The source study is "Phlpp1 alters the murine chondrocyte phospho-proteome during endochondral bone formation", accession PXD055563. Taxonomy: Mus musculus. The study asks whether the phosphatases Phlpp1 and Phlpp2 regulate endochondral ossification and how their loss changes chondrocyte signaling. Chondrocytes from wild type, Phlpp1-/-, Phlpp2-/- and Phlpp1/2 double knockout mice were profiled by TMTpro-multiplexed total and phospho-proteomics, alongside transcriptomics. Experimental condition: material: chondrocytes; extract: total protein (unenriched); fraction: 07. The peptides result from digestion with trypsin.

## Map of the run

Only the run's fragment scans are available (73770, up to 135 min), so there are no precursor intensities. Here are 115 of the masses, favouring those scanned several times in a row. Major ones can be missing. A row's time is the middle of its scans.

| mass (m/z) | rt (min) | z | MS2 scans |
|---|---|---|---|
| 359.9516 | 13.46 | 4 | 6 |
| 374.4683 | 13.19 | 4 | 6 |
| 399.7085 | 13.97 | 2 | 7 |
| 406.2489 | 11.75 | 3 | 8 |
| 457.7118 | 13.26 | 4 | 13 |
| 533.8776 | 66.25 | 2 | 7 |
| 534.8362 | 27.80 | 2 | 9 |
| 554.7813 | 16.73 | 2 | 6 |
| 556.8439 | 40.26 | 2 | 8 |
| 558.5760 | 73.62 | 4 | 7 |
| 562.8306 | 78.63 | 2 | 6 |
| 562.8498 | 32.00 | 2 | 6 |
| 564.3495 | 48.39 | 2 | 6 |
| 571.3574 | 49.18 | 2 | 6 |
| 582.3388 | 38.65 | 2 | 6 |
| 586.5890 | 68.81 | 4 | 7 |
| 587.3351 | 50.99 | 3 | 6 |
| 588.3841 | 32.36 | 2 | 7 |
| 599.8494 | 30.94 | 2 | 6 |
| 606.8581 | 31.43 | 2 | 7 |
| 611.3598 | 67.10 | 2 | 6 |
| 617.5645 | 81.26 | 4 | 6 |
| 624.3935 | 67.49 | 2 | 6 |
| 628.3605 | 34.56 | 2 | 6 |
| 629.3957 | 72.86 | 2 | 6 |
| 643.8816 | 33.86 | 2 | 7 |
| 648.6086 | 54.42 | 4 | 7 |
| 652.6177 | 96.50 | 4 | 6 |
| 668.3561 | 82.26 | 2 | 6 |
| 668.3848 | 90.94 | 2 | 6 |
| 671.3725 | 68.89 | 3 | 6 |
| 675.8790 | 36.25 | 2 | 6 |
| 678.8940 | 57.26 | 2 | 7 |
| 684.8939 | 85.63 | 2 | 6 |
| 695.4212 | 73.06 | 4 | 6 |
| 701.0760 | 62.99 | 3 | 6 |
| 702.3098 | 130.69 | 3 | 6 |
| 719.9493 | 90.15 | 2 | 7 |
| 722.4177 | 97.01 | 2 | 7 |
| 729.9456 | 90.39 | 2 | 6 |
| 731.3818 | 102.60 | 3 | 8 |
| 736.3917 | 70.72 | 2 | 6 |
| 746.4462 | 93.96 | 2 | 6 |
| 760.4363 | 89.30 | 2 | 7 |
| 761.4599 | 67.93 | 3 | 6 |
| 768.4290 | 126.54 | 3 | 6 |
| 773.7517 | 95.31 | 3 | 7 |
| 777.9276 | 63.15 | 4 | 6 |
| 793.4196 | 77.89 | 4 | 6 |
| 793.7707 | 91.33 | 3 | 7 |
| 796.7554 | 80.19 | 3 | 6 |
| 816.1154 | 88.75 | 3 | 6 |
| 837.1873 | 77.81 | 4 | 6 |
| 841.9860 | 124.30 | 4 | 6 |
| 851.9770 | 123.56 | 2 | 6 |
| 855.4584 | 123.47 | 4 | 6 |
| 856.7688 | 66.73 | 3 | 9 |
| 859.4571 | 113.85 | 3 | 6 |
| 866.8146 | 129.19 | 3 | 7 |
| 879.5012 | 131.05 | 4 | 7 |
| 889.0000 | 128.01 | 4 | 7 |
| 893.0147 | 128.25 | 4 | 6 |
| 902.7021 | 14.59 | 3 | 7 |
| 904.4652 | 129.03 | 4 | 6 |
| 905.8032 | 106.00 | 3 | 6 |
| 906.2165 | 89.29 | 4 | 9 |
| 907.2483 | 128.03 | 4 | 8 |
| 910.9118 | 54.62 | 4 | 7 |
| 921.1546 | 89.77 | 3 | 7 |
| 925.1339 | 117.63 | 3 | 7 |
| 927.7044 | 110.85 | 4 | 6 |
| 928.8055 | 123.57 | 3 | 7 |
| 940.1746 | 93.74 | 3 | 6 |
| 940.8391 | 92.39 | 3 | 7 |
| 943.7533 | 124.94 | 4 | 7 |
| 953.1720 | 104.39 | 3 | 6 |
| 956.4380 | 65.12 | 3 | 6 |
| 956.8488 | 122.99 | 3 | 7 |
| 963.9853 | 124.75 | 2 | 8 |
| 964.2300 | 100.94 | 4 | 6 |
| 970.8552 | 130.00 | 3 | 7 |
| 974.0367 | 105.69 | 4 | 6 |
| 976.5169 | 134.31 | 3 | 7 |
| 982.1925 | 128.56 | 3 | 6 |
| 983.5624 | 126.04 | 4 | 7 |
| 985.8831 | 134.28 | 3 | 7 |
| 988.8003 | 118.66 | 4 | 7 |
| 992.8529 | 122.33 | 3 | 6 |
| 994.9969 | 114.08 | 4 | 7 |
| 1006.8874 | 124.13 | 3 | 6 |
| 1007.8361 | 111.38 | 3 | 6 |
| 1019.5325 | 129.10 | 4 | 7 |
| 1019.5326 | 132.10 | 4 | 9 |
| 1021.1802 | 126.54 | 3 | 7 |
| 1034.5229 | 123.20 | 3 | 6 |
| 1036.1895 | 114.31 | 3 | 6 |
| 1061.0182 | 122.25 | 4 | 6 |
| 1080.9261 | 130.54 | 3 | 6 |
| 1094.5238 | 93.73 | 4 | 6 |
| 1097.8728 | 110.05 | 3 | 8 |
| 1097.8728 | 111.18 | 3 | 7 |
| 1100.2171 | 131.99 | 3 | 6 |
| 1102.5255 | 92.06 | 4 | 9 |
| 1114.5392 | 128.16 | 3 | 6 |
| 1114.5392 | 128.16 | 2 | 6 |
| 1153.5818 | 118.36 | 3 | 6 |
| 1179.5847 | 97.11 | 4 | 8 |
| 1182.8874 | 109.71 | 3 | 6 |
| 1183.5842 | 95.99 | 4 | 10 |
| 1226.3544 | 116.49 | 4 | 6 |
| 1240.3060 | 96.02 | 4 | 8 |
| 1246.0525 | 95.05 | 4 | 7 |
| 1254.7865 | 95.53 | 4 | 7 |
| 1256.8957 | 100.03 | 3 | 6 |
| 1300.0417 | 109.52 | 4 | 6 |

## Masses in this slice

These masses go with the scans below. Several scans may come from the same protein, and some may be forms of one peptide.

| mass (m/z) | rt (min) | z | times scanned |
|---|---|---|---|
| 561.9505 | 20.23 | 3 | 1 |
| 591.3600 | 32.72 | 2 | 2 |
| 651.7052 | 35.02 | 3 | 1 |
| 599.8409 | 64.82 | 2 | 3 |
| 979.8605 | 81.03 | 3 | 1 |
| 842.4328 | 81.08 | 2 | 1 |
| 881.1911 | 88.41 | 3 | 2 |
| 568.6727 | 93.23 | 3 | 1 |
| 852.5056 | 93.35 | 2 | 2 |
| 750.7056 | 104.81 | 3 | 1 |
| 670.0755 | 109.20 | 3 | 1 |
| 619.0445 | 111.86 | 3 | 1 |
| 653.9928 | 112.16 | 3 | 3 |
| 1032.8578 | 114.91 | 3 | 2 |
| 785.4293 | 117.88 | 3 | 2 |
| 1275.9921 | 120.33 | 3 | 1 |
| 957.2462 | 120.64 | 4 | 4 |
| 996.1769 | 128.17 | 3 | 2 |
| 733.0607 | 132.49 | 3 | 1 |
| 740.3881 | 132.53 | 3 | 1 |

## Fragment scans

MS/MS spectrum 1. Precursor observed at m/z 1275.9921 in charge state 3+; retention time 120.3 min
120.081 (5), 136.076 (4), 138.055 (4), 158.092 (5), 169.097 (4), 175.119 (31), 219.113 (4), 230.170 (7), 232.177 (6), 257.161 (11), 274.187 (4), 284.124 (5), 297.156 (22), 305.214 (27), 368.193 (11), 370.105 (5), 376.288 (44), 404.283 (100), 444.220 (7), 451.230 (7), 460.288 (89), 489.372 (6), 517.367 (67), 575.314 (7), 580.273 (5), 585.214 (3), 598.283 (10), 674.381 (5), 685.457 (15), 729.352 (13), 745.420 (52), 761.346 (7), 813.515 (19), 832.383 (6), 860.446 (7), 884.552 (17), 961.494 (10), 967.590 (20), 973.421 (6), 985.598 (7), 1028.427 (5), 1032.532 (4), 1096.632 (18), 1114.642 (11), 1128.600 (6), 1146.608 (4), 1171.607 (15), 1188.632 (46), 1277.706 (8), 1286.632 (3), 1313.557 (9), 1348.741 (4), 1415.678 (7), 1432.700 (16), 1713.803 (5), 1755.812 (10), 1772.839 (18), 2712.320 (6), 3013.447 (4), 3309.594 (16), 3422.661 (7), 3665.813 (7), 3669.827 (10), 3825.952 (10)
Ranking:
* (tmtpro)-VLPAQATEYAFAFIQVPQDEDARTDAVDSVVR | 99%
Interpreted peaks: 120.081 F immonium, 136.076 Y immonium, 158.092 y1-NH3, 169.097 int. PA, 175.119 y1, 219.113 int. AF, 257.161 y2-NH3, 274.187 y2, 297.156 int. PAQ, 305.214 whole tag, 368.193 int. PAQA, 376.288 a1, 404.283 b1, 444.220 int. DART, 460.288 y4, 489.372 a2, 517.367 b2, 575.314 y5, 585.214 int. PQDED, 598.283 int. PAQATE, 674.381 y6, 685.457 b4, 745.420 y7, 813.515 b5, 860.446 y8, 884.552 b6, 961.494 y9, 967.590 b7-H2O, 985.598 b7, 1096.632 b8-H2O, 1114.642 b8, 1171.607 y11-NH3, 1188.632 y11, 1277.706 b9, 1286.632 y12-NH3, 1348.741 b10, 1415.678 y13-NH3, 1432.700 y13, 1755.812 y16-NH3, 1772.839 y16, 2712.320 y24, 3013.447 y27, 3309.594 y30, 3422.661 y31, 3825.952 precursor

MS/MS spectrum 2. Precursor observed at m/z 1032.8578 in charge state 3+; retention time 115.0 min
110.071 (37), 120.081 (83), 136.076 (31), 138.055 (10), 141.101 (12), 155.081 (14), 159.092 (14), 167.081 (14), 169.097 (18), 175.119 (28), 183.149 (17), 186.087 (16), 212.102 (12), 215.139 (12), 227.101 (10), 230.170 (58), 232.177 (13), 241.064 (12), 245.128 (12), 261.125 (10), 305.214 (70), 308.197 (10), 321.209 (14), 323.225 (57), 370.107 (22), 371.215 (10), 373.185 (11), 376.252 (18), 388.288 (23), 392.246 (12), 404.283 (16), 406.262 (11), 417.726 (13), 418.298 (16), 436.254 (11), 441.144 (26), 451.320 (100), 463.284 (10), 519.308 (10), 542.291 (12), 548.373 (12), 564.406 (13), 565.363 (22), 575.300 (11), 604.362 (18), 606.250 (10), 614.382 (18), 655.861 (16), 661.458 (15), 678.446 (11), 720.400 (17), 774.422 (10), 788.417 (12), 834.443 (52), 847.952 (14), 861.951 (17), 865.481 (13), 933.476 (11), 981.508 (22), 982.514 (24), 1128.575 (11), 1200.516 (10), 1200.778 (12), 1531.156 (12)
Ranking:
* (tmtpro)-TGWAGGFFVSTPAFSQDATSYYK(tmtpro) | 90%
Interpreted peaks: 120.081 F immonium, 136.076 Y immonium, 159.092 W immonium, 186.087 int. AGG, 305.214 whole tag, 406.262 b1, 451.320 y1, 463.284 b2, 614.382 y2, 720.400 b4, 834.443 b6, 981.508 b7, 982.514 b7 M+1, 1128.575 b8

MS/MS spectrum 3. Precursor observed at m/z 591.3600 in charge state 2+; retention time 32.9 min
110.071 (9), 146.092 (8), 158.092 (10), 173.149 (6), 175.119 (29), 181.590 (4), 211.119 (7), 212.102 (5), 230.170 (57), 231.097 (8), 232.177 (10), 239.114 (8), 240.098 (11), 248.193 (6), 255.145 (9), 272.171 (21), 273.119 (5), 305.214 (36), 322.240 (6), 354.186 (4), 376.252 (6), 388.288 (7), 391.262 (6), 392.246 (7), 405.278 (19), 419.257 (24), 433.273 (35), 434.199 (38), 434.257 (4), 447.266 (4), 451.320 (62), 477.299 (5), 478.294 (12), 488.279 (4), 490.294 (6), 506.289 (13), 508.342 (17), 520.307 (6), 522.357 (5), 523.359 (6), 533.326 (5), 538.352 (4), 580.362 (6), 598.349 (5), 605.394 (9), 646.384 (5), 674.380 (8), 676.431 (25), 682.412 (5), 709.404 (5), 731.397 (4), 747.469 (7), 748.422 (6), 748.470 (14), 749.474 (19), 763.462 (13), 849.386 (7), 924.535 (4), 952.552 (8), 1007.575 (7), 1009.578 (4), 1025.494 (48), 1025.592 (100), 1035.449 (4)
Ranking: no reliable match

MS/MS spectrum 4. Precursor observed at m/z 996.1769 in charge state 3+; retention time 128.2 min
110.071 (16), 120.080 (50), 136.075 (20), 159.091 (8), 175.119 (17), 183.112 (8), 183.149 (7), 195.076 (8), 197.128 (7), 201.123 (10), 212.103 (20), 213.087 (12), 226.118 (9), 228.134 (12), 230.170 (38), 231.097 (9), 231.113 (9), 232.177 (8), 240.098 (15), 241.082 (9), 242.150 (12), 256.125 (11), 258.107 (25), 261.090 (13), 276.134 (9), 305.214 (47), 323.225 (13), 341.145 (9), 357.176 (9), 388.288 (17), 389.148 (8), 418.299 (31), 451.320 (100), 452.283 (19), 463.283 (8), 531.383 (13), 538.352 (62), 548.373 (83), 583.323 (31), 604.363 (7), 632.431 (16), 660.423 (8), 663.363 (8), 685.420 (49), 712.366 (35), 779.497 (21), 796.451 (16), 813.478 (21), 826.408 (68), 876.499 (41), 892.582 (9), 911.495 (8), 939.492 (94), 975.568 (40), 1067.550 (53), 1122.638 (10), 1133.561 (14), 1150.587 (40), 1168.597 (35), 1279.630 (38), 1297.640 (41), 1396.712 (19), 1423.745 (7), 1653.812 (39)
Ranking:
* (tmtpro)-FMENLQTEVQEMEFLQFSK(tmtpro) | 99%
Interpreted peaks: 120.080 F immonium, 213.087 int. TE-H2O, 228.134 int. NL, 231.097 int. TE, 240.098 int. QE-H2O, 242.150 int. LQ, 258.107 int. QE, 261.090 int. ME, 276.134 int. QF, 305.214 whole tag, 357.176 int. ENL, 389.148 int. QEM, 451.320 y1, 452.283 b1, 538.352 y2, 583.323 b2, 685.420 y3, 712.366 b3, 796.451 y4-NH3, 813.478 y4, 826.408 b4, 911.495 a5, 939.492 b5, 1067.550 b6, 1150.587 b7-H2O, 1168.597 b7, 1279.630 b8-H2O, 1297.640 b8, 1396.712 b9, 1653.812 b11

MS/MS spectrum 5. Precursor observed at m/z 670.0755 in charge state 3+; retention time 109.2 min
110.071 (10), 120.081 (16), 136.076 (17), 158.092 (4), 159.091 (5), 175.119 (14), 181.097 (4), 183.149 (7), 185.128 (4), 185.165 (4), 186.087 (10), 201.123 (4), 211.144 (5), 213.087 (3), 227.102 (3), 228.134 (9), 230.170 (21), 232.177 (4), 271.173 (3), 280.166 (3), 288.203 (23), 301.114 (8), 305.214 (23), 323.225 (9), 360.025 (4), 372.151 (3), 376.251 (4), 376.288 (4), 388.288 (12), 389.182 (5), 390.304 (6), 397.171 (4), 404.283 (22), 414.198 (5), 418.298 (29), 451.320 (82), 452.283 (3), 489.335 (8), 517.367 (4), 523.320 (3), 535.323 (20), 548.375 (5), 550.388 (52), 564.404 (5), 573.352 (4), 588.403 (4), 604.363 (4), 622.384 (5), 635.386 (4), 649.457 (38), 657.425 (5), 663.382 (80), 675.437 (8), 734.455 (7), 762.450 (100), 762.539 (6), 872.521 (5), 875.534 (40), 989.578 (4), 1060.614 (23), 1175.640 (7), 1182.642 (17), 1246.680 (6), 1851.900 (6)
Ranking:
* (tmtpro)-VMQVLNADAIVVK(tmtpro) | 99%
Interpreted peaks: 158.092 int. NA-CO, 185.128 int. AI, 186.087 int. NA, 228.134 int. QV, 301.114 int. NAD, 305.214 whole tag, 372.151 int. NADA, 376.288 a1, 404.283 b1, 414.198 int. LNAD, 451.320 y1, 535.323 b2, 550.388 y2, 635.386 a3, 649.457 y3, 663.382 b3, 734.455 a4, 762.450 b4, 762.539 y4, 875.534 b5, 989.578 b6, 1060.614 b7, 1175.640 b8, 1246.680 b9

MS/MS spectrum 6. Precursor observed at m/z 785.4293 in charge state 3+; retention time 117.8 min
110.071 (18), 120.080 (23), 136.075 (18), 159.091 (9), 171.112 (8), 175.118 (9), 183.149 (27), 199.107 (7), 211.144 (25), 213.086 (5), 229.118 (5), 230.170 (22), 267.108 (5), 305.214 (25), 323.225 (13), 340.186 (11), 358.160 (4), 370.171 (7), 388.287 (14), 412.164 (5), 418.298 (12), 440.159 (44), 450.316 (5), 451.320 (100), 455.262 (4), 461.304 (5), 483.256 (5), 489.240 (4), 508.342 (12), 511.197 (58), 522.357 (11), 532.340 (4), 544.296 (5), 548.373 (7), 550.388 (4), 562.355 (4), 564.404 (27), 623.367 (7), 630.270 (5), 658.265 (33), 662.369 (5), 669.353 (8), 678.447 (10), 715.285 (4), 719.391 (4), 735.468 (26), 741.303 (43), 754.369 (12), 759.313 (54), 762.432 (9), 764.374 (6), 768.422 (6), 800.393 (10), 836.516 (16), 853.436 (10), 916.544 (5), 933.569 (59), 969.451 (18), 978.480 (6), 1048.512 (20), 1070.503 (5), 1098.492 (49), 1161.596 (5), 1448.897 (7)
Ranking:
* (ac)-MEHAFTPLEPLLPTGNLK(tmtpro) | 99%
Interpreted peaks: 110.071 H immonium, 120.080 F immonium, 171.112 int. TP-CO, 183.149 int. PL-CO, 199.107 int. TP, 211.144 int. PL, 267.108 int. EH, 305.214 whole tag, 340.186 int. PLE, 370.171 int. PTGN, 412.164 a3, 440.159 b3, 451.320 y1, 483.256 int. PTGNL, 511.197 b4, 564.404 y2, 630.270 a5, 658.265 b5, 678.447 y3, 735.468 y4, 741.303 b6-H2O, 759.313 b6, 836.516 y5, 916.544 y6-NH3, 933.569 y6, 969.451 b8, 1070.503 a9, 1098.492 b9

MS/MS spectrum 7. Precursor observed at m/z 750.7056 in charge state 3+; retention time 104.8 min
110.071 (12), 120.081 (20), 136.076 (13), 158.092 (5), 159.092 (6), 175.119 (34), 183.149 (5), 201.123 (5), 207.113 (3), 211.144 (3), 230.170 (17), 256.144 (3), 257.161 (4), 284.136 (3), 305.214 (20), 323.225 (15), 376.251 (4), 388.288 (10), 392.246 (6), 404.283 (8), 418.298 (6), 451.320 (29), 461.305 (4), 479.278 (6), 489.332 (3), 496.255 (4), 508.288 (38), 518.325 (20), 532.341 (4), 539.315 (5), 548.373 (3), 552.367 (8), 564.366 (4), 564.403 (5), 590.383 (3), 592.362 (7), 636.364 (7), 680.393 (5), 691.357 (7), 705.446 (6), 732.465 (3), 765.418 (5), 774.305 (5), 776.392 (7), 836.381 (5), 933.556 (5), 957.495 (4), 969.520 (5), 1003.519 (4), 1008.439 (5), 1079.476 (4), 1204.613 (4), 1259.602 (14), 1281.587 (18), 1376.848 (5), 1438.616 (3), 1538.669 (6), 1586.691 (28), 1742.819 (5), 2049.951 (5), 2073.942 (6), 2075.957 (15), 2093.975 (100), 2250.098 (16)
Ranking:
* (tmtpro)-SFITTDVNPYYDSFVR with a sodium ion in place of a proton (+21.982 Da); the site is not settled | 40%
* another sequence or form | 60%
Interpreted peaks: 120.081 F immonium, 136.076 Y immonium, 158.092 y1-NH3, 175.119 y1, 257.161 y2-NH3, 305.214 whole tag, 392.246 b1, 508.288 y4, 539.315 b2, 1204.613 b8, 1259.602 y10, 1742.819 b12, 2250.098 precursor

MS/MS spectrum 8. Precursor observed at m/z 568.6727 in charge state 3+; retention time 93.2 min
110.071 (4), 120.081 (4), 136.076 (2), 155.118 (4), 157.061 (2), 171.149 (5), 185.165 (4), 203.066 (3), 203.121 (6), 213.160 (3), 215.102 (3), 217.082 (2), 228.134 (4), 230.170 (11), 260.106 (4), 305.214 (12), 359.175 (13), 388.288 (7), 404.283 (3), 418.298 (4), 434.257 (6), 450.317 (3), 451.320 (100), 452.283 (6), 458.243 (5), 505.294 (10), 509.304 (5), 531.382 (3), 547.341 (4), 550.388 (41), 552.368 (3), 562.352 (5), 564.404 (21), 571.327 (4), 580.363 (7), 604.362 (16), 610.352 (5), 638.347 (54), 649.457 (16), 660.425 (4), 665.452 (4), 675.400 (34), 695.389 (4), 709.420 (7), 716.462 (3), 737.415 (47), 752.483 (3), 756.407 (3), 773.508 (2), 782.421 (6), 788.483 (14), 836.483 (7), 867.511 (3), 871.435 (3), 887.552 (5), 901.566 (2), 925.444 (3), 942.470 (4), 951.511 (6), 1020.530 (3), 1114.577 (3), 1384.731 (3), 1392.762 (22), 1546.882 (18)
Against scan 5, the neutral mass is about 304.21 Da lighter. The peaks in common include that scan's y1, y2 and y3. Shifted by that mass: that scan's b3 to 359.175, b4 to 458.243, b5 to 571.327, b7 to 756.407, b8 to 871.435.
Ranking:
* VMQVLNADAIVVK(tmtpro) | 99%
Interpreted peaks: 203.121 a2, 305.214 whole tag, 359.175 b3, 451.320 y1, 458.243 b4, 550.388 y2, 571.327 b5, 649.457 y3, 756.407 b7, 871.435 b8, 925.444 b9-NH3, 942.470 b9

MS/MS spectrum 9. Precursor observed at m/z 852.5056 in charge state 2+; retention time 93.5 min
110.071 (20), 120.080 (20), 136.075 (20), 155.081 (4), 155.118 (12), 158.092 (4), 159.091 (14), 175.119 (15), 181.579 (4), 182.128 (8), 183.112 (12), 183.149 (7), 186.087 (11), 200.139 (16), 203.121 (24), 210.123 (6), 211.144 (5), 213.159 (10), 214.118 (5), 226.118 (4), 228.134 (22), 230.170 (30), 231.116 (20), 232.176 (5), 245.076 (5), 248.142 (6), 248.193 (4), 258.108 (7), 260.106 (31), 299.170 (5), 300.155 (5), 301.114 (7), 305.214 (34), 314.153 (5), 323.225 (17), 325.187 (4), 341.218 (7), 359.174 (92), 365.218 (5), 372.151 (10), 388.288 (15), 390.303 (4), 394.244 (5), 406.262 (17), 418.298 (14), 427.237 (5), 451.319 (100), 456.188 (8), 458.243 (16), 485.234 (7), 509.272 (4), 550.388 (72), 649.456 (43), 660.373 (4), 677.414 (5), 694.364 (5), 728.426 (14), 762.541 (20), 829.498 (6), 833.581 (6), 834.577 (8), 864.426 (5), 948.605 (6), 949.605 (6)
Same neutral mass as scan 8, in a different charge state and at about the same time. Recurring here: that scan's b3, b4, y1, y2 and y3.
Ranking:
* VMQVLNADAIVVK(tmtpro) | 99%
Interpreted peaks: 158.092 int. NA-CO, 186.087 int. NA, 200.139 int. QV-CO, 203.121 a2, 213.159 int. VL, 228.134 int. QV, 231.116 b2, 258.108 int. ADA, 260.106 int. MQ, 299.170 int. LNA, 300.155 int. DAI, 301.114 int. NAD, 305.214 whole tag, 341.218 int. QVL, 359.174 b3, 372.151 int. NADA, 451.319 y1, 458.243 b4, 550.388 y2, 649.456 y3, 762.541 y4, 833.581 y5, 948.605 y6, 949.605 y6 M+1

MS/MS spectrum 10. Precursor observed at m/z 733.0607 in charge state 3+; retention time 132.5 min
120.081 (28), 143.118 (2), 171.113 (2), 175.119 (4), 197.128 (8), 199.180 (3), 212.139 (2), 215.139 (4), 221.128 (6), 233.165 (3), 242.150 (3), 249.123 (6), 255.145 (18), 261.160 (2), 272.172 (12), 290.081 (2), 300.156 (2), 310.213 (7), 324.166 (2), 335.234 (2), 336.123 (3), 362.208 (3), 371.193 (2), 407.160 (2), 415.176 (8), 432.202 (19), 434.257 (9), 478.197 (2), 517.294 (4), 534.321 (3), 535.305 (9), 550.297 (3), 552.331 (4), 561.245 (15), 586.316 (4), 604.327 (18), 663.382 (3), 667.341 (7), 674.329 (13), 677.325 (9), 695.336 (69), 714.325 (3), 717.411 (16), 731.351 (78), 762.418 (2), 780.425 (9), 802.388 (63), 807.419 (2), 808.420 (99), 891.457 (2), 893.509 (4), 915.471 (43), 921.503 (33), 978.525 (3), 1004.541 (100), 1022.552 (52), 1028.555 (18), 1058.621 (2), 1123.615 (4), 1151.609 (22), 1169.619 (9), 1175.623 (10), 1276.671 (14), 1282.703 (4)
Ranking:
* (tmtpro)-ETC(cam)LITFLLAGIEC(cam)PR | 99%
Interpreted peaks: 120.081 F immonium, 143.118 int. GI-CO, 171.113 int. GI, 175.119 y1, 197.128 int. IT-H2O, 215.139 int. IT, 221.128 int. TF-CO, 233.165 int. FL-CO, 242.150 int. LAG, 249.123 int. TF, 255.145 y2-NH3, 261.160 int. FL, 272.172 y2, 290.081 int. EC(cam), 300.156 int. GIE, 362.208 int. ITF, 371.193 int. AGIE, 415.176 y3-NH3, 432.202 y3, 434.257 b1, 517.294 b2-H2O, 535.305 b2, 561.245 y4, 667.341 a3, 674.329 y5, 677.325 b3-H2O, 695.336 b3, 714.325 y6-NH3, 731.351 y6, 780.425 a4, 802.388 y7, 808.420 b4, 893.509 a5, 915.471 y8, 921.503 b5, 1004.541 b6-H2O, 1022.552 b6, 1028.555 y9, 1151.609 b7-H2O, 1169.619 b7, 1175.623 y10, 1276.671 y11, 1282.703 b8

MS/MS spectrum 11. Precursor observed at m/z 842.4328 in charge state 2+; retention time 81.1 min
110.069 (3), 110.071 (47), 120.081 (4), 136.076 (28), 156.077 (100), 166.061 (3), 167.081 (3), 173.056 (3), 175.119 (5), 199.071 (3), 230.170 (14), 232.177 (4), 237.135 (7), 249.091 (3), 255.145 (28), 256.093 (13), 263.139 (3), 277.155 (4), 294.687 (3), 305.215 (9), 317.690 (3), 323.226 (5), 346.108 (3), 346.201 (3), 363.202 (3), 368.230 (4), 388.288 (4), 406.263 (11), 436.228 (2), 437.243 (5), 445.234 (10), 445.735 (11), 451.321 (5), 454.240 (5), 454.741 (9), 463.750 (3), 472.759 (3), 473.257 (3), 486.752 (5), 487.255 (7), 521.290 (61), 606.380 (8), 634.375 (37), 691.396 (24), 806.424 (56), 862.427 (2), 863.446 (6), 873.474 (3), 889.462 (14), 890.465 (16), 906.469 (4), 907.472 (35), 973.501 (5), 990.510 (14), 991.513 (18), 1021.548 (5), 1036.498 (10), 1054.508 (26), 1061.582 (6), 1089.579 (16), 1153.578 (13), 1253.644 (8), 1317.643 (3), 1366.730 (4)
Ranking:
* (tmtpro)-TDIGDTM(ox)VYLVH | 99%
Interpreted peaks: 110.071 H immonium, 136.076 Y immonium, 156.077 y1, 173.056 int. GD, 237.135 y2-H2O, 249.091 int. TM(ox), 255.145 y2, 263.139 int. VY, 277.155 int. YL, 305.215 whole tag, 368.230 y3, 406.263 b1, 521.290 b2, 606.380 a3, 634.375 b3, 691.396 b4, 806.424 b5, 889.462 b6-H2O, 890.465 b6-H2O M+1, 907.472 b6, 990.510 b7-CH4SO, 1036.498 b7-H2O, 1054.508 b7, 1089.579 b8-CH4SO, 1153.578 b8

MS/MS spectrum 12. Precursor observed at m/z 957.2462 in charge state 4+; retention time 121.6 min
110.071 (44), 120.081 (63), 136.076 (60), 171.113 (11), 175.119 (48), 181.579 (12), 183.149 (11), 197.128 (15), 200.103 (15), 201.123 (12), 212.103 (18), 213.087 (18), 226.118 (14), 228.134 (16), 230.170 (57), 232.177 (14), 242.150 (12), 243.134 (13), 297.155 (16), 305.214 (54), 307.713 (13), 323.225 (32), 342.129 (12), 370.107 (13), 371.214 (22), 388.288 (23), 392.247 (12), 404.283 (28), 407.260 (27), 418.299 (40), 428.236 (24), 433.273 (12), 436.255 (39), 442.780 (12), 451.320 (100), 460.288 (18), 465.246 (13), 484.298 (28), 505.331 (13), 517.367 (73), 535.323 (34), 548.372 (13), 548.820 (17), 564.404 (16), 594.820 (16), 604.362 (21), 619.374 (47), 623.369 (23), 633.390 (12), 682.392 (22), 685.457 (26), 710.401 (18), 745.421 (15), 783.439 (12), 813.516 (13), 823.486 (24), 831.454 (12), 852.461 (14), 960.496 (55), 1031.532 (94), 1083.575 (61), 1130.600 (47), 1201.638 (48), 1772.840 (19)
The same neutral mass as scan 1, at another charge. Recurring here: that scan's b1, b2, b4, b5, y1, y4, y7 and y16.
Ranking:
* (tmtpro)-VLPAQATEYAFAFIQVPQDEDARTDAVDSVVR | 90%
Interpreted peaks: 120.081 F immonium, 136.076 Y immonium, 175.119 y1, 297.155 int. PAQ, 305.214 whole tag, 404.283 b1, 460.288 y4, 517.367 b2, 594.820 y11(2+), 685.457 b4, 745.421 y7, 813.516 b5, 1772.840 y16

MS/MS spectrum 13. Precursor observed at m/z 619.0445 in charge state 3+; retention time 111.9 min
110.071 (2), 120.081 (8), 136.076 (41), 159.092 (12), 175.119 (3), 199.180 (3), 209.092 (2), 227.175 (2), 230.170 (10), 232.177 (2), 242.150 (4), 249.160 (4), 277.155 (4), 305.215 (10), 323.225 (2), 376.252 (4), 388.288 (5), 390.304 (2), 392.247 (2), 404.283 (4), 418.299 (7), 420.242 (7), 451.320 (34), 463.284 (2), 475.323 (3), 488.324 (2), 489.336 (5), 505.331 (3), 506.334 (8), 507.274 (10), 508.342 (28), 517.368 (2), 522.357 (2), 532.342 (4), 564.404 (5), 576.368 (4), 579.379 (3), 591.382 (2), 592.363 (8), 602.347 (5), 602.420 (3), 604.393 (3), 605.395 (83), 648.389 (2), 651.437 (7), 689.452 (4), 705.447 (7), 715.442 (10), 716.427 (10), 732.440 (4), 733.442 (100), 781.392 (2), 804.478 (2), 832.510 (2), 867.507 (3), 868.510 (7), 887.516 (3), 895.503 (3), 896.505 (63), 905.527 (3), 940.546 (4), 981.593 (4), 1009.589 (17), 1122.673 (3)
Ranking:
* (tmtpro)-DSLIYLLQPGK(tmtpro) | 99%
Interpreted peaks: 136.076 Y immonium, 199.180 int. LI-CO, 227.175 int. LI, 242.150 int. LQ, 249.160 int. IY-CO, 277.155 int. IY, 305.215 whole tag, 392.247 a1, 420.242 b1, 451.320 y1, 507.274 b2, 508.342 y2, 592.363 a3, 602.347 b3-H2O, 605.395 y3, 705.447 a4, 715.442 y4-H2O, 716.427 y4-NH3, 733.442 b4, 868.510 a5, 896.505 b5, 981.593 a6, 1009.589 b6, 1122.673 b7

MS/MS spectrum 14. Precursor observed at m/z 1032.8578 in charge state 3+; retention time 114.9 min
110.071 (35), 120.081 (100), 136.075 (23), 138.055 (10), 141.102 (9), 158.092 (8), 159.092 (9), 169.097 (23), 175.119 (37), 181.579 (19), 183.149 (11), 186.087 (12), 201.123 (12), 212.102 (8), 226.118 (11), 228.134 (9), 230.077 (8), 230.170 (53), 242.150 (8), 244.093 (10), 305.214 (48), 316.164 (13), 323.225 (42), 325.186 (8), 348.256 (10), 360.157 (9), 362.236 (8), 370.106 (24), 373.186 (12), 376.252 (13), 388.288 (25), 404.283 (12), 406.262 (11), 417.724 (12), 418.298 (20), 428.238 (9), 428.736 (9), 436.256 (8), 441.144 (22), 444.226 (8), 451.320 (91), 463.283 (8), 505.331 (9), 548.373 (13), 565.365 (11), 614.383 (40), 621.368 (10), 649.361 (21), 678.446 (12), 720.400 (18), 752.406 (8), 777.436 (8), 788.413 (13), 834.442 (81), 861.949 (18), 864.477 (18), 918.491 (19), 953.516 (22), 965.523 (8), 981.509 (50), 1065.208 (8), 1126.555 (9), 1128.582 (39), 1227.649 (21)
Same precursor as scan 2 and at about the same time. The peaks in common include that scan's b1, b2, b4, b6, b7, b8, y1 and y2.
Ranking:
* (tmtpro)-TGWAGGFFVSTPAFSQDATSYYK(tmtpro) | 99%
Interpreted peaks: 120.081 F immonium, 136.075 Y immonium, 141.102 int. PA-CO, 159.092 W immonium, 169.097 int. PA, 186.087 int. AGG, 244.093 int. QD, 305.214 whole tag, 316.164 int. PAF, 406.262 b1, 451.320 y1, 463.283 b2, 614.383 y2, 621.368 a3, 649.361 b3, 720.400 b4, 834.442 b6, 864.477 y4, 953.516 a7, 965.523 y5, 981.509 b7, 1128.582 b8, 1227.649 b9

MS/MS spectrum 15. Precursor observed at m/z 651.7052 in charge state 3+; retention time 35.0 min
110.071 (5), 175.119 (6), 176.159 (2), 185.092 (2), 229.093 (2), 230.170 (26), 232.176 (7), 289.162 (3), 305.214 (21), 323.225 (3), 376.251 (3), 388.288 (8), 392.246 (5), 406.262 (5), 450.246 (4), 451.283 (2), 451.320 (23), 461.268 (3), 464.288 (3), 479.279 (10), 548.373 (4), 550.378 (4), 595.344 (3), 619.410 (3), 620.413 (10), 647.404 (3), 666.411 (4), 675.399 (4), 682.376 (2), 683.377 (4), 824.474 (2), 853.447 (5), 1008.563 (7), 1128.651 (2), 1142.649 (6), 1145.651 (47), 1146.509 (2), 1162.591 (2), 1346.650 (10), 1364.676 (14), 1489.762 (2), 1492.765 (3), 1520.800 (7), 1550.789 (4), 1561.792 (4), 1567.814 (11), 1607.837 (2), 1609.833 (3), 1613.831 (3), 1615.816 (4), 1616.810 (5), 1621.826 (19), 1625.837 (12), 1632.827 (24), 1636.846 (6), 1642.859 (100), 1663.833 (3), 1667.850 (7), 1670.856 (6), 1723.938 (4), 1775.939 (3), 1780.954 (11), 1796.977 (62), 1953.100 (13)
Ranking:
* (tmtpro)-SSPVNRPSSATNK(tmtpro) | 90%
Interpreted peaks: 305.214 whole tag, 392.246 b1, 451.283 a2, 451.320 y1, 461.268 b2-H2O, 479.279 b2, 647.404 a4, 666.411 y3, 675.399 b4, 824.474 y5, 1008.563 y7, 1953.100 precursor

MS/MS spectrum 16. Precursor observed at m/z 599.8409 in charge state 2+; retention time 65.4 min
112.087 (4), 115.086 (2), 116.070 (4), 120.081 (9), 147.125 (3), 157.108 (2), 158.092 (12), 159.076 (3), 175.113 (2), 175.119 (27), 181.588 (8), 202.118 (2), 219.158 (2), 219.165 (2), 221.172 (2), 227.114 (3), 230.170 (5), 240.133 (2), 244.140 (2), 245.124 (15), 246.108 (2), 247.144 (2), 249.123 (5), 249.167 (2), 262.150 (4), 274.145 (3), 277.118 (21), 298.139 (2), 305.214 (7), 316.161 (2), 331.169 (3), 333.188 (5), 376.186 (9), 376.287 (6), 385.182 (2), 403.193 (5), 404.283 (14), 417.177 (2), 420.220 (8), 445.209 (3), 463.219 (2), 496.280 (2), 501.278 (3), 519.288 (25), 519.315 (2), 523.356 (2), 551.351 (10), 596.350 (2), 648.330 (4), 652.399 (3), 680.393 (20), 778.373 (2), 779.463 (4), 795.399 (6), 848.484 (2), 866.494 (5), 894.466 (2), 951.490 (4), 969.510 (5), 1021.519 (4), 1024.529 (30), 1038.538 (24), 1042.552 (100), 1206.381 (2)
Ranking:
* (tmtpro)-VFEVSASR | 99%
Interpreted peaks: 112.087 R-NH3 immonium, 120.081 F immonium, 157.108 y1-H2O, 158.092 y1-NH3, 159.076 int. SA, 175.119 y1, 244.140 y2-H2O, 245.124 y2-NH3, 246.108 int. SAS, 249.123 int. FE-CO, 262.150 y2, 277.118 int. FE, 305.214 whole tag, 316.161 y3-NH3, 333.188 y3, 376.186 int. FEV, 376.287 a1, 403.193 y4-NH3, 404.283 b1, 420.220 y4, 463.219 int. FEVS, 501.278 y5-H2O, 519.288 y5, 523.356 a2, 551.351 b2, 648.330 y6, 652.399 a3, 680.393 b3, 778.373 y7-NH3, 779.463 b4, 795.399 y7, 848.484 b5-H2O, 866.494 b5

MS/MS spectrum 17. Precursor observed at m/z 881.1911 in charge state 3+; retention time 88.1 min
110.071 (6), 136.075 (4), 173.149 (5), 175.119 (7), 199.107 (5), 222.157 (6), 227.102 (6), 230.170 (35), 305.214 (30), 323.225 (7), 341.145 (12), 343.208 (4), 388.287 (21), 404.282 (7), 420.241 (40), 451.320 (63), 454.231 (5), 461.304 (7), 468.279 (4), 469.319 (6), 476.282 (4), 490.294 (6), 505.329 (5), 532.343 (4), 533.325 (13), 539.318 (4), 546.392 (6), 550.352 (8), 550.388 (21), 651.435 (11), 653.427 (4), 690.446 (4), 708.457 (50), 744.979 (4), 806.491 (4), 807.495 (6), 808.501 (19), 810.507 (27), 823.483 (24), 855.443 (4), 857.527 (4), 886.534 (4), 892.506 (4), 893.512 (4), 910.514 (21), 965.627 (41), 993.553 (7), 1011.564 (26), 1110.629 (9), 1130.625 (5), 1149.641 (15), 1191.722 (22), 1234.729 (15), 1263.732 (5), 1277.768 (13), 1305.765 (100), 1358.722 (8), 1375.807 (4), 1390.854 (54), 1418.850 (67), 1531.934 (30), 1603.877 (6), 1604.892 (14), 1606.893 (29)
Ranking:
* (tmtpro)-DLK(tmtpro)PENILVTSN(deam)GTVK(tmtpro) | 99%
Interpreted peaks: 199.107 int. PE-CO, 227.102 int. PE, 305.214 whole tag, 341.145 int. PEN, 420.241 b1, 451.320 y1, 454.231 int. PENI, 505.329 a2, 533.325 b2, 546.392 int. LK(tmtpro), 550.388 y2, 651.435 y3, 690.446 y4-H2O, 708.457 y4, 807.495 b9-NH3(2+), 823.483 y5, 857.527 b10-H2O(2+), 892.506 y6-H2O, 893.512 y6-H2O M+1, 910.514 y6, 965.627 b3, 993.553 y7-H2O, 1011.564 y7, 1110.629 y8, 1191.722 b5, 1277.768 a6, 1305.765 b6, 1390.854 a7, 1418.850 b7, 1531.934 b8

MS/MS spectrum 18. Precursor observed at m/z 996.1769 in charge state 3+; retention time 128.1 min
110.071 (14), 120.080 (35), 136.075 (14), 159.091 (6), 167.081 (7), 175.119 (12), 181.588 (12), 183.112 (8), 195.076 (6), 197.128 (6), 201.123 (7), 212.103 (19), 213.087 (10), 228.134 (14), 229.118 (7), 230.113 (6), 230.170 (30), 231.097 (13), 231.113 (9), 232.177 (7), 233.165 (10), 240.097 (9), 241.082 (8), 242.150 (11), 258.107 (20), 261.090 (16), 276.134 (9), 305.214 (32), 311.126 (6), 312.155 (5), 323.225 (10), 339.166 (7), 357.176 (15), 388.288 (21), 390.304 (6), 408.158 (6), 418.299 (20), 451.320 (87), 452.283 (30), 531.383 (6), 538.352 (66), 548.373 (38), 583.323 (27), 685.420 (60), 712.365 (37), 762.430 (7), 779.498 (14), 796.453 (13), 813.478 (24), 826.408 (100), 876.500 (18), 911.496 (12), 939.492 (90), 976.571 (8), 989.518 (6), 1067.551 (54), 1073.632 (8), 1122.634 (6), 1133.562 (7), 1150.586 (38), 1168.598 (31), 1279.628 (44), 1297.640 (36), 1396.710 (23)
Same precursor as scan 4 and at about the same time. Shared peaks include scan 4's b6, b7, b8, b9, y1, y2, y3 and y4.
Ranking:
* (tmtpro)-FMENLQTEVQEMEFLQFSK(tmtpro) | 99%
Interpreted peaks: 120.080 F immonium, 201.123 int. EV-CO, 212.103 int. QT-H2O, 213.087 int. TE-H2O, 228.134 int. NL, 229.118 int. EV, 230.113 int. QT, 231.097 int. TE, 240.097 int. QE-H2O, 242.150 int. LQ, 258.107 int. QE, 261.090 int. ME, 276.134 int. QF, 305.214 whole tag, 339.166 int. ENL-H2O, 357.176 int. ENL, 408.158 int. MEF, 451.320 y1, 452.283 b1, 538.352 y2, 583.323 b2, 685.420 y3, 712.365 b3, 796.453 y4-NH3, 813.478 y4, 826.408 b4, 911.496 a5, 939.492 b5, 1067.551 b6, 1073.632 y6, 1150.586 b7-H2O, 1168.598 b7, 1279.628 b8-H2O, 1297.640 b8, 1396.710 b9

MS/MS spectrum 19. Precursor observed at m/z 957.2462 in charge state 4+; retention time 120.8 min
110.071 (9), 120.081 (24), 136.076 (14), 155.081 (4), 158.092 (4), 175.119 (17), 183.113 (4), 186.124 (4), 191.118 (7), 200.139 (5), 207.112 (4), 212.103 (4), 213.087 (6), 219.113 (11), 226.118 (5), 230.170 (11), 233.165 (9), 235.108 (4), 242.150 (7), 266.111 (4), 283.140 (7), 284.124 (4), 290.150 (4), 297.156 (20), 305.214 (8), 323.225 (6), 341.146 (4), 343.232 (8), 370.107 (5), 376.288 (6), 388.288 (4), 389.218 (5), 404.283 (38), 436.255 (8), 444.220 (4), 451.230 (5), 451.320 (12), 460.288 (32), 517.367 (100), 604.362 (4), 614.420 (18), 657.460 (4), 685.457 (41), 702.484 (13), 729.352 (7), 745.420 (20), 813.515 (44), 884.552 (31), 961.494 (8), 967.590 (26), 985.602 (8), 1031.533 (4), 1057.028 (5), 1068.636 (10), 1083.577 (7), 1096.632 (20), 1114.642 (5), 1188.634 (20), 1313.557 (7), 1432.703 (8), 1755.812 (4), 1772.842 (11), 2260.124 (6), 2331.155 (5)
Same precursor as scan 12. Shared peaks include scan 12's b1, b2, b4, b5, y1, y4, y7 and y16.
Ranking:
* (tmtpro)-VLPAQATEYAFAFIQVPQDEDARTDAVDSVVR | 99%
Interpreted peaks: 120.081 F immonium, 136.076 Y immonium, 158.092 y1-NH3, 175.119 y1, 191.118 int. AF-CO, 207.112 int. YA-CO, 219.113 int. AF, 226.118 int. PQ, 235.108 int. YA, 242.150 int. IQ, 290.150 int. AFA, 297.156 int. PAQ, 305.214 whole tag, 341.146 int. PQD, 376.288 a1, 389.218 int. FIQ, 404.283 b1, 444.220 int. DART, 460.288 y4, 517.367 b2, 614.420 b3, 657.460 a4, 685.457 b4, 745.420 y7, 813.515 b5, 884.552 b6, 961.494 y9, 967.590 b7-H2O, 985.602 b7, 1057.028 y19(2+), 1096.632 b8-H2O, 1114.642 b8, 1188.634 y11, 1432.703 y13, 1755.812 y16-NH3, 1772.842 y16, 2260.124 y20, 2331.155 y21

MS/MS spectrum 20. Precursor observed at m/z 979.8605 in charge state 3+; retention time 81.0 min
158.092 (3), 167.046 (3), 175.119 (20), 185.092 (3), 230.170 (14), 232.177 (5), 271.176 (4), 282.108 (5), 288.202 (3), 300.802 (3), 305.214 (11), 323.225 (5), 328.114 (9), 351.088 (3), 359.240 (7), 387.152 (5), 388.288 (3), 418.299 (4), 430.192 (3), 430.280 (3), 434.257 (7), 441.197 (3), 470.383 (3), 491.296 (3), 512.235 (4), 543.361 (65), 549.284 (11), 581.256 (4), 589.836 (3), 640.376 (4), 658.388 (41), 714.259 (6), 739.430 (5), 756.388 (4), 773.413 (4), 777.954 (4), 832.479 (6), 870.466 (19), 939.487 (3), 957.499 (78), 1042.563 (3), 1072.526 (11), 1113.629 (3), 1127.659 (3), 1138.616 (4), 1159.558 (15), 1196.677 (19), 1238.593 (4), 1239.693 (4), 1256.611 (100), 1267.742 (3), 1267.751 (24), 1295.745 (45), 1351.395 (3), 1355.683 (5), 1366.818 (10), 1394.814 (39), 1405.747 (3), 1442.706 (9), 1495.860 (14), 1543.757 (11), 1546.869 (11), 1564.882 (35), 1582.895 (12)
Ranking:
* (tmtpro)-EDK(tmtpro)GTGVVTSVPSDSPDDLAALR | 99%
Interpreted peaks: 158.092 y1-NH3, 175.119 y1, 185.092 int. PS, 271.176 y2-NH3, 288.202 y2, 305.214 whole tag, 328.114 int. PDD, 359.240 y3, 387.152 int. PSDS, 430.280 y4, 434.257 b1, 441.197 int. PDDL, 491.296 b3(2+), 512.235 int. PDDLA, 543.361 y5, 549.284 b2, 589.836 b6-H2O(2+), 640.376 y6-H2O, 658.388 y6, 739.430 b9-H2O(2+), 756.388 y7-NH3, 773.413 y7, 832.479 b11-H2O(2+), 870.466 y8, 939.487 y9-H2O, 957.499 y9, 1072.526 y10, 1159.558 y11, 1196.677 b6, 1238.593 y12-H2O, 1256.611 y12, 1267.751 a7, 1295.745 b7, 1355.683 y13, 1366.818 a8, 1394.814 b8, 1442.706 y14, 1495.860 b9, 1543.757 y15, 1564.882 b10-H2O, 1582.895 b10

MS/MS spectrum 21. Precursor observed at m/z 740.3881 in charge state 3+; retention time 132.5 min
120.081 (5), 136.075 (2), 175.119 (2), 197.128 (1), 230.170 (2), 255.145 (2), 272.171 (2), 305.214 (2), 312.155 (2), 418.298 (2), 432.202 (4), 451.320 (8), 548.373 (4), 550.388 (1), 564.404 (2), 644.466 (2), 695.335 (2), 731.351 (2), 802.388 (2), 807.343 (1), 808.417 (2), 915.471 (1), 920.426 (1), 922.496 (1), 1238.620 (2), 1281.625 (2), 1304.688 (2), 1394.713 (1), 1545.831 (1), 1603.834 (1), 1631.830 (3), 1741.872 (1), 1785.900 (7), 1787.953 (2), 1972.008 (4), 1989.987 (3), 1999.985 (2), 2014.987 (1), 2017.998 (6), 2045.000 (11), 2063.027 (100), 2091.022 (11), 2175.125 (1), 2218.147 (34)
Ranking: unidentified

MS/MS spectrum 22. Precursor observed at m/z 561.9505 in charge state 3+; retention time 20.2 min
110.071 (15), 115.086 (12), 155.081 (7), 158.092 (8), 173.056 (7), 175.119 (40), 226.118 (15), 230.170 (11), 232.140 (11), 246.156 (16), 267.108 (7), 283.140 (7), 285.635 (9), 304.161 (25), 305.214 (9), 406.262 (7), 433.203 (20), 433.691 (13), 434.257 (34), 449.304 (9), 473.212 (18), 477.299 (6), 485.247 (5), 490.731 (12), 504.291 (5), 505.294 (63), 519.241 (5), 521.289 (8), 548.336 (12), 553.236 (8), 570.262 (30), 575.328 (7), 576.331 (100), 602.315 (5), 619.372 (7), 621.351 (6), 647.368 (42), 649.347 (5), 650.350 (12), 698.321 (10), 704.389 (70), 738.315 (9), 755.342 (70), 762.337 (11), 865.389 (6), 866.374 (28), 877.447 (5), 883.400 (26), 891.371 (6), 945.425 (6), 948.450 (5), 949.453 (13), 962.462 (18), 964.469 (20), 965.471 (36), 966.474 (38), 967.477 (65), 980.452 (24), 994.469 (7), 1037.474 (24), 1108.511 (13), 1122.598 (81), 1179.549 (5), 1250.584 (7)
Ranking:
* (tmtpro)-EAAAGPQGQHEER | 99%
Interpreted peaks: 110.071 H immonium, 155.081 int. GP, 158.092 y1-NH3, 175.119 y1, 226.118 int. PQ, 267.108 int. HE, 283.140 int. GPQ, 285.635 y4(2+), 304.161 y2, 305.214 whole tag, 406.262 a1, 433.203 y3, 433.691 y7-NH3(2+), 434.257 b1, 477.299 a2, 490.731 y8(2+), 505.294 b2, 519.241 y9(2+), 548.336 a3, 553.236 y4-NH3, 570.262 y4, 576.331 b3, 619.372 a4, 647.368 b4, 698.321 y5, 704.389 b5, 738.315 y6-NH3, 755.342 y6, 865.389 y7-H2O, 866.374 y7-NH3, 883.400 y7, 980.452 y8, 1037.474 y9, 1108.511 y10, 1179.549 y11, 1250.584 y12

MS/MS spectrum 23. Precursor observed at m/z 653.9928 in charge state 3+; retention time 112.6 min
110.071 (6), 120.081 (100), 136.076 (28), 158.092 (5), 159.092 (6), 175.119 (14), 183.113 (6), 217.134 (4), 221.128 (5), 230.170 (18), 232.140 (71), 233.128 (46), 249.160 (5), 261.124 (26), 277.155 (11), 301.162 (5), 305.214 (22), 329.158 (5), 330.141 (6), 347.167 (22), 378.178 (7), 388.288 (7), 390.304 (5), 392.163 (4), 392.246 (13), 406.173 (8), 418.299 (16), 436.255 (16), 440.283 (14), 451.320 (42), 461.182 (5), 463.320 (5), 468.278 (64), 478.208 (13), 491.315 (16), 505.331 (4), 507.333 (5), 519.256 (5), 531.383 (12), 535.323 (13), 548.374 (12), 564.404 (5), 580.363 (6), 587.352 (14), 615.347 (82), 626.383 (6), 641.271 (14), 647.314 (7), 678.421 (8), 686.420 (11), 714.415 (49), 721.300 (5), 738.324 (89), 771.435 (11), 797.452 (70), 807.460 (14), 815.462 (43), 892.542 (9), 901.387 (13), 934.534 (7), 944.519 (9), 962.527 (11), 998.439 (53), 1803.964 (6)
Ranking:
* (tmtpro)-YFVTFPYPYMN(deam)GR | 99%
Interpreted peaks: 120.081 F immonium, 136.076 Y immonium, 158.092 y1-NH3, 175.119 y1, 232.140 y2, 233.128 int. PY-CO, 261.124 int. PY, 305.214 whole tag, 329.158 y3-H2O, 330.141 y3-NH3, 347.167 y3, 392.163 int. PYM, 440.283 a1, 461.182 y4-NH3, 468.278 b1, 478.208 y4, 587.352 a2, 615.347 b2, 641.271 y5, 686.420 a3, 714.415 b3, 721.300 y6-NH3, 738.324 y6, 797.452 b4-H2O, 815.462 b4, 901.387 y7, 934.534 a5, 944.519 b5-H2O, 962.527 b5, 998.439 y8

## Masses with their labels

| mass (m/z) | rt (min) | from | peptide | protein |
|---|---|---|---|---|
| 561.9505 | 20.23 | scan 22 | (tmtpro)-EAAAGPQGQHEER | Map1s |
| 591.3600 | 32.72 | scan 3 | unlabelled | - |
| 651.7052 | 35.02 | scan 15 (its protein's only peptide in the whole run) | (tmtpro)-SSPVNRPSSATNK(tmtpro) | Ep400 (rests on one peptide) |
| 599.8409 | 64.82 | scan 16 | (tmtpro)-VFEVSASR | Lars1 |
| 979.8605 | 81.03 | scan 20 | (tmtpro)-EDK(tmtpro)GTGVVTSVPSDSPDDLAALR | Lars1 |
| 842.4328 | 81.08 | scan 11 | (tmtpro)-TDIGDTM(ox)VYLVH | Lars1 |
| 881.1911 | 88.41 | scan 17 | (tmtpro)-DLK(tmtpro)PENILVTSN(deam)GTVK(tmtpro) | Cdk4 |
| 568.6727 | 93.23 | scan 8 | VMQVLNADAIVVK(tmtpro) | Snd1 |
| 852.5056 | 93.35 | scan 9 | VMQVLNADAIVVK(tmtpro) | Snd1 |
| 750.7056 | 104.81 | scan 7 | (tmtpro)-SFITTDVNPYYDSFVR and a sodium ion in place of a proton (+21.982 Da), position not fixed by the fragments (only a guess) | Lars1, if the peptide is right |
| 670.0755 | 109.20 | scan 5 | (tmtpro)-VMQVLNADAIVVK(tmtpro) | Snd1 |
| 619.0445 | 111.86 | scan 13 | (tmtpro)-DSLIYLLQPGK(tmtpro) | Tpk1 |
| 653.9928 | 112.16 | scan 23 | (tmtpro)-YFVTFPYPYMN(deam)GR | Lars1 |
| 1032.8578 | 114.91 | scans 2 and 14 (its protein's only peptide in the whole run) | (tmtpro)-TGWAGGFFVSTPAFSQDATSYYK(tmtpro) | Fap (rests on one peptide) |
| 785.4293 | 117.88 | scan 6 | (ac)-MEHAFTPLEPLLPTGNLK(tmtpro) | Tpk1 |
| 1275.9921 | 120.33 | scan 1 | (tmtpro)-VLPAQATEYAFAFIQVPQDEDARTDAVDSVVR | Snd1 |
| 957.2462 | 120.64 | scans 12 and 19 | (tmtpro)-VLPAQATEYAFAFIQVPQDEDARTDAVDSVVR | Snd1 |
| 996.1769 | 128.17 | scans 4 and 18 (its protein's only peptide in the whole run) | (tmtpro)-FMENLQTEVQEMEFLQFSK(tmtpro) | Micu2 (rests on one peptide) |
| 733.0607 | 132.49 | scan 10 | (tmtpro)-ETC(cam)LITFLLAGIEC(cam)PR | Snd1 |
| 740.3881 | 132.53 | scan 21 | unlabelled | - |

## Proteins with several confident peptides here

- Scans 1, 5, 8, 9, 10, 12 and 19: 3 peptides of Staphylococcal nuclease domain-containing protein 1 (Snd1, Q78PY7). These scans cover residues 347-359, 547-562 and 788-819 of its 910 residues.
- Scans 6 and 13: 2 peptides of Thiamine pyrophosphokinase 1 (Tpk1, Q9R0M5). These scans cover residues 1-18 and 159-169 of its 243 residues.
- Scans 11, 16, 20 and 23: 4 peptides of Leucine--tRNA ligase, cytoplasmic (Lars1, Q8BMJ2). These scans cover residues 29-36, 48-60, 384-406 and 1167-1178 of its 1178 residues. Scan 7 may belong here too.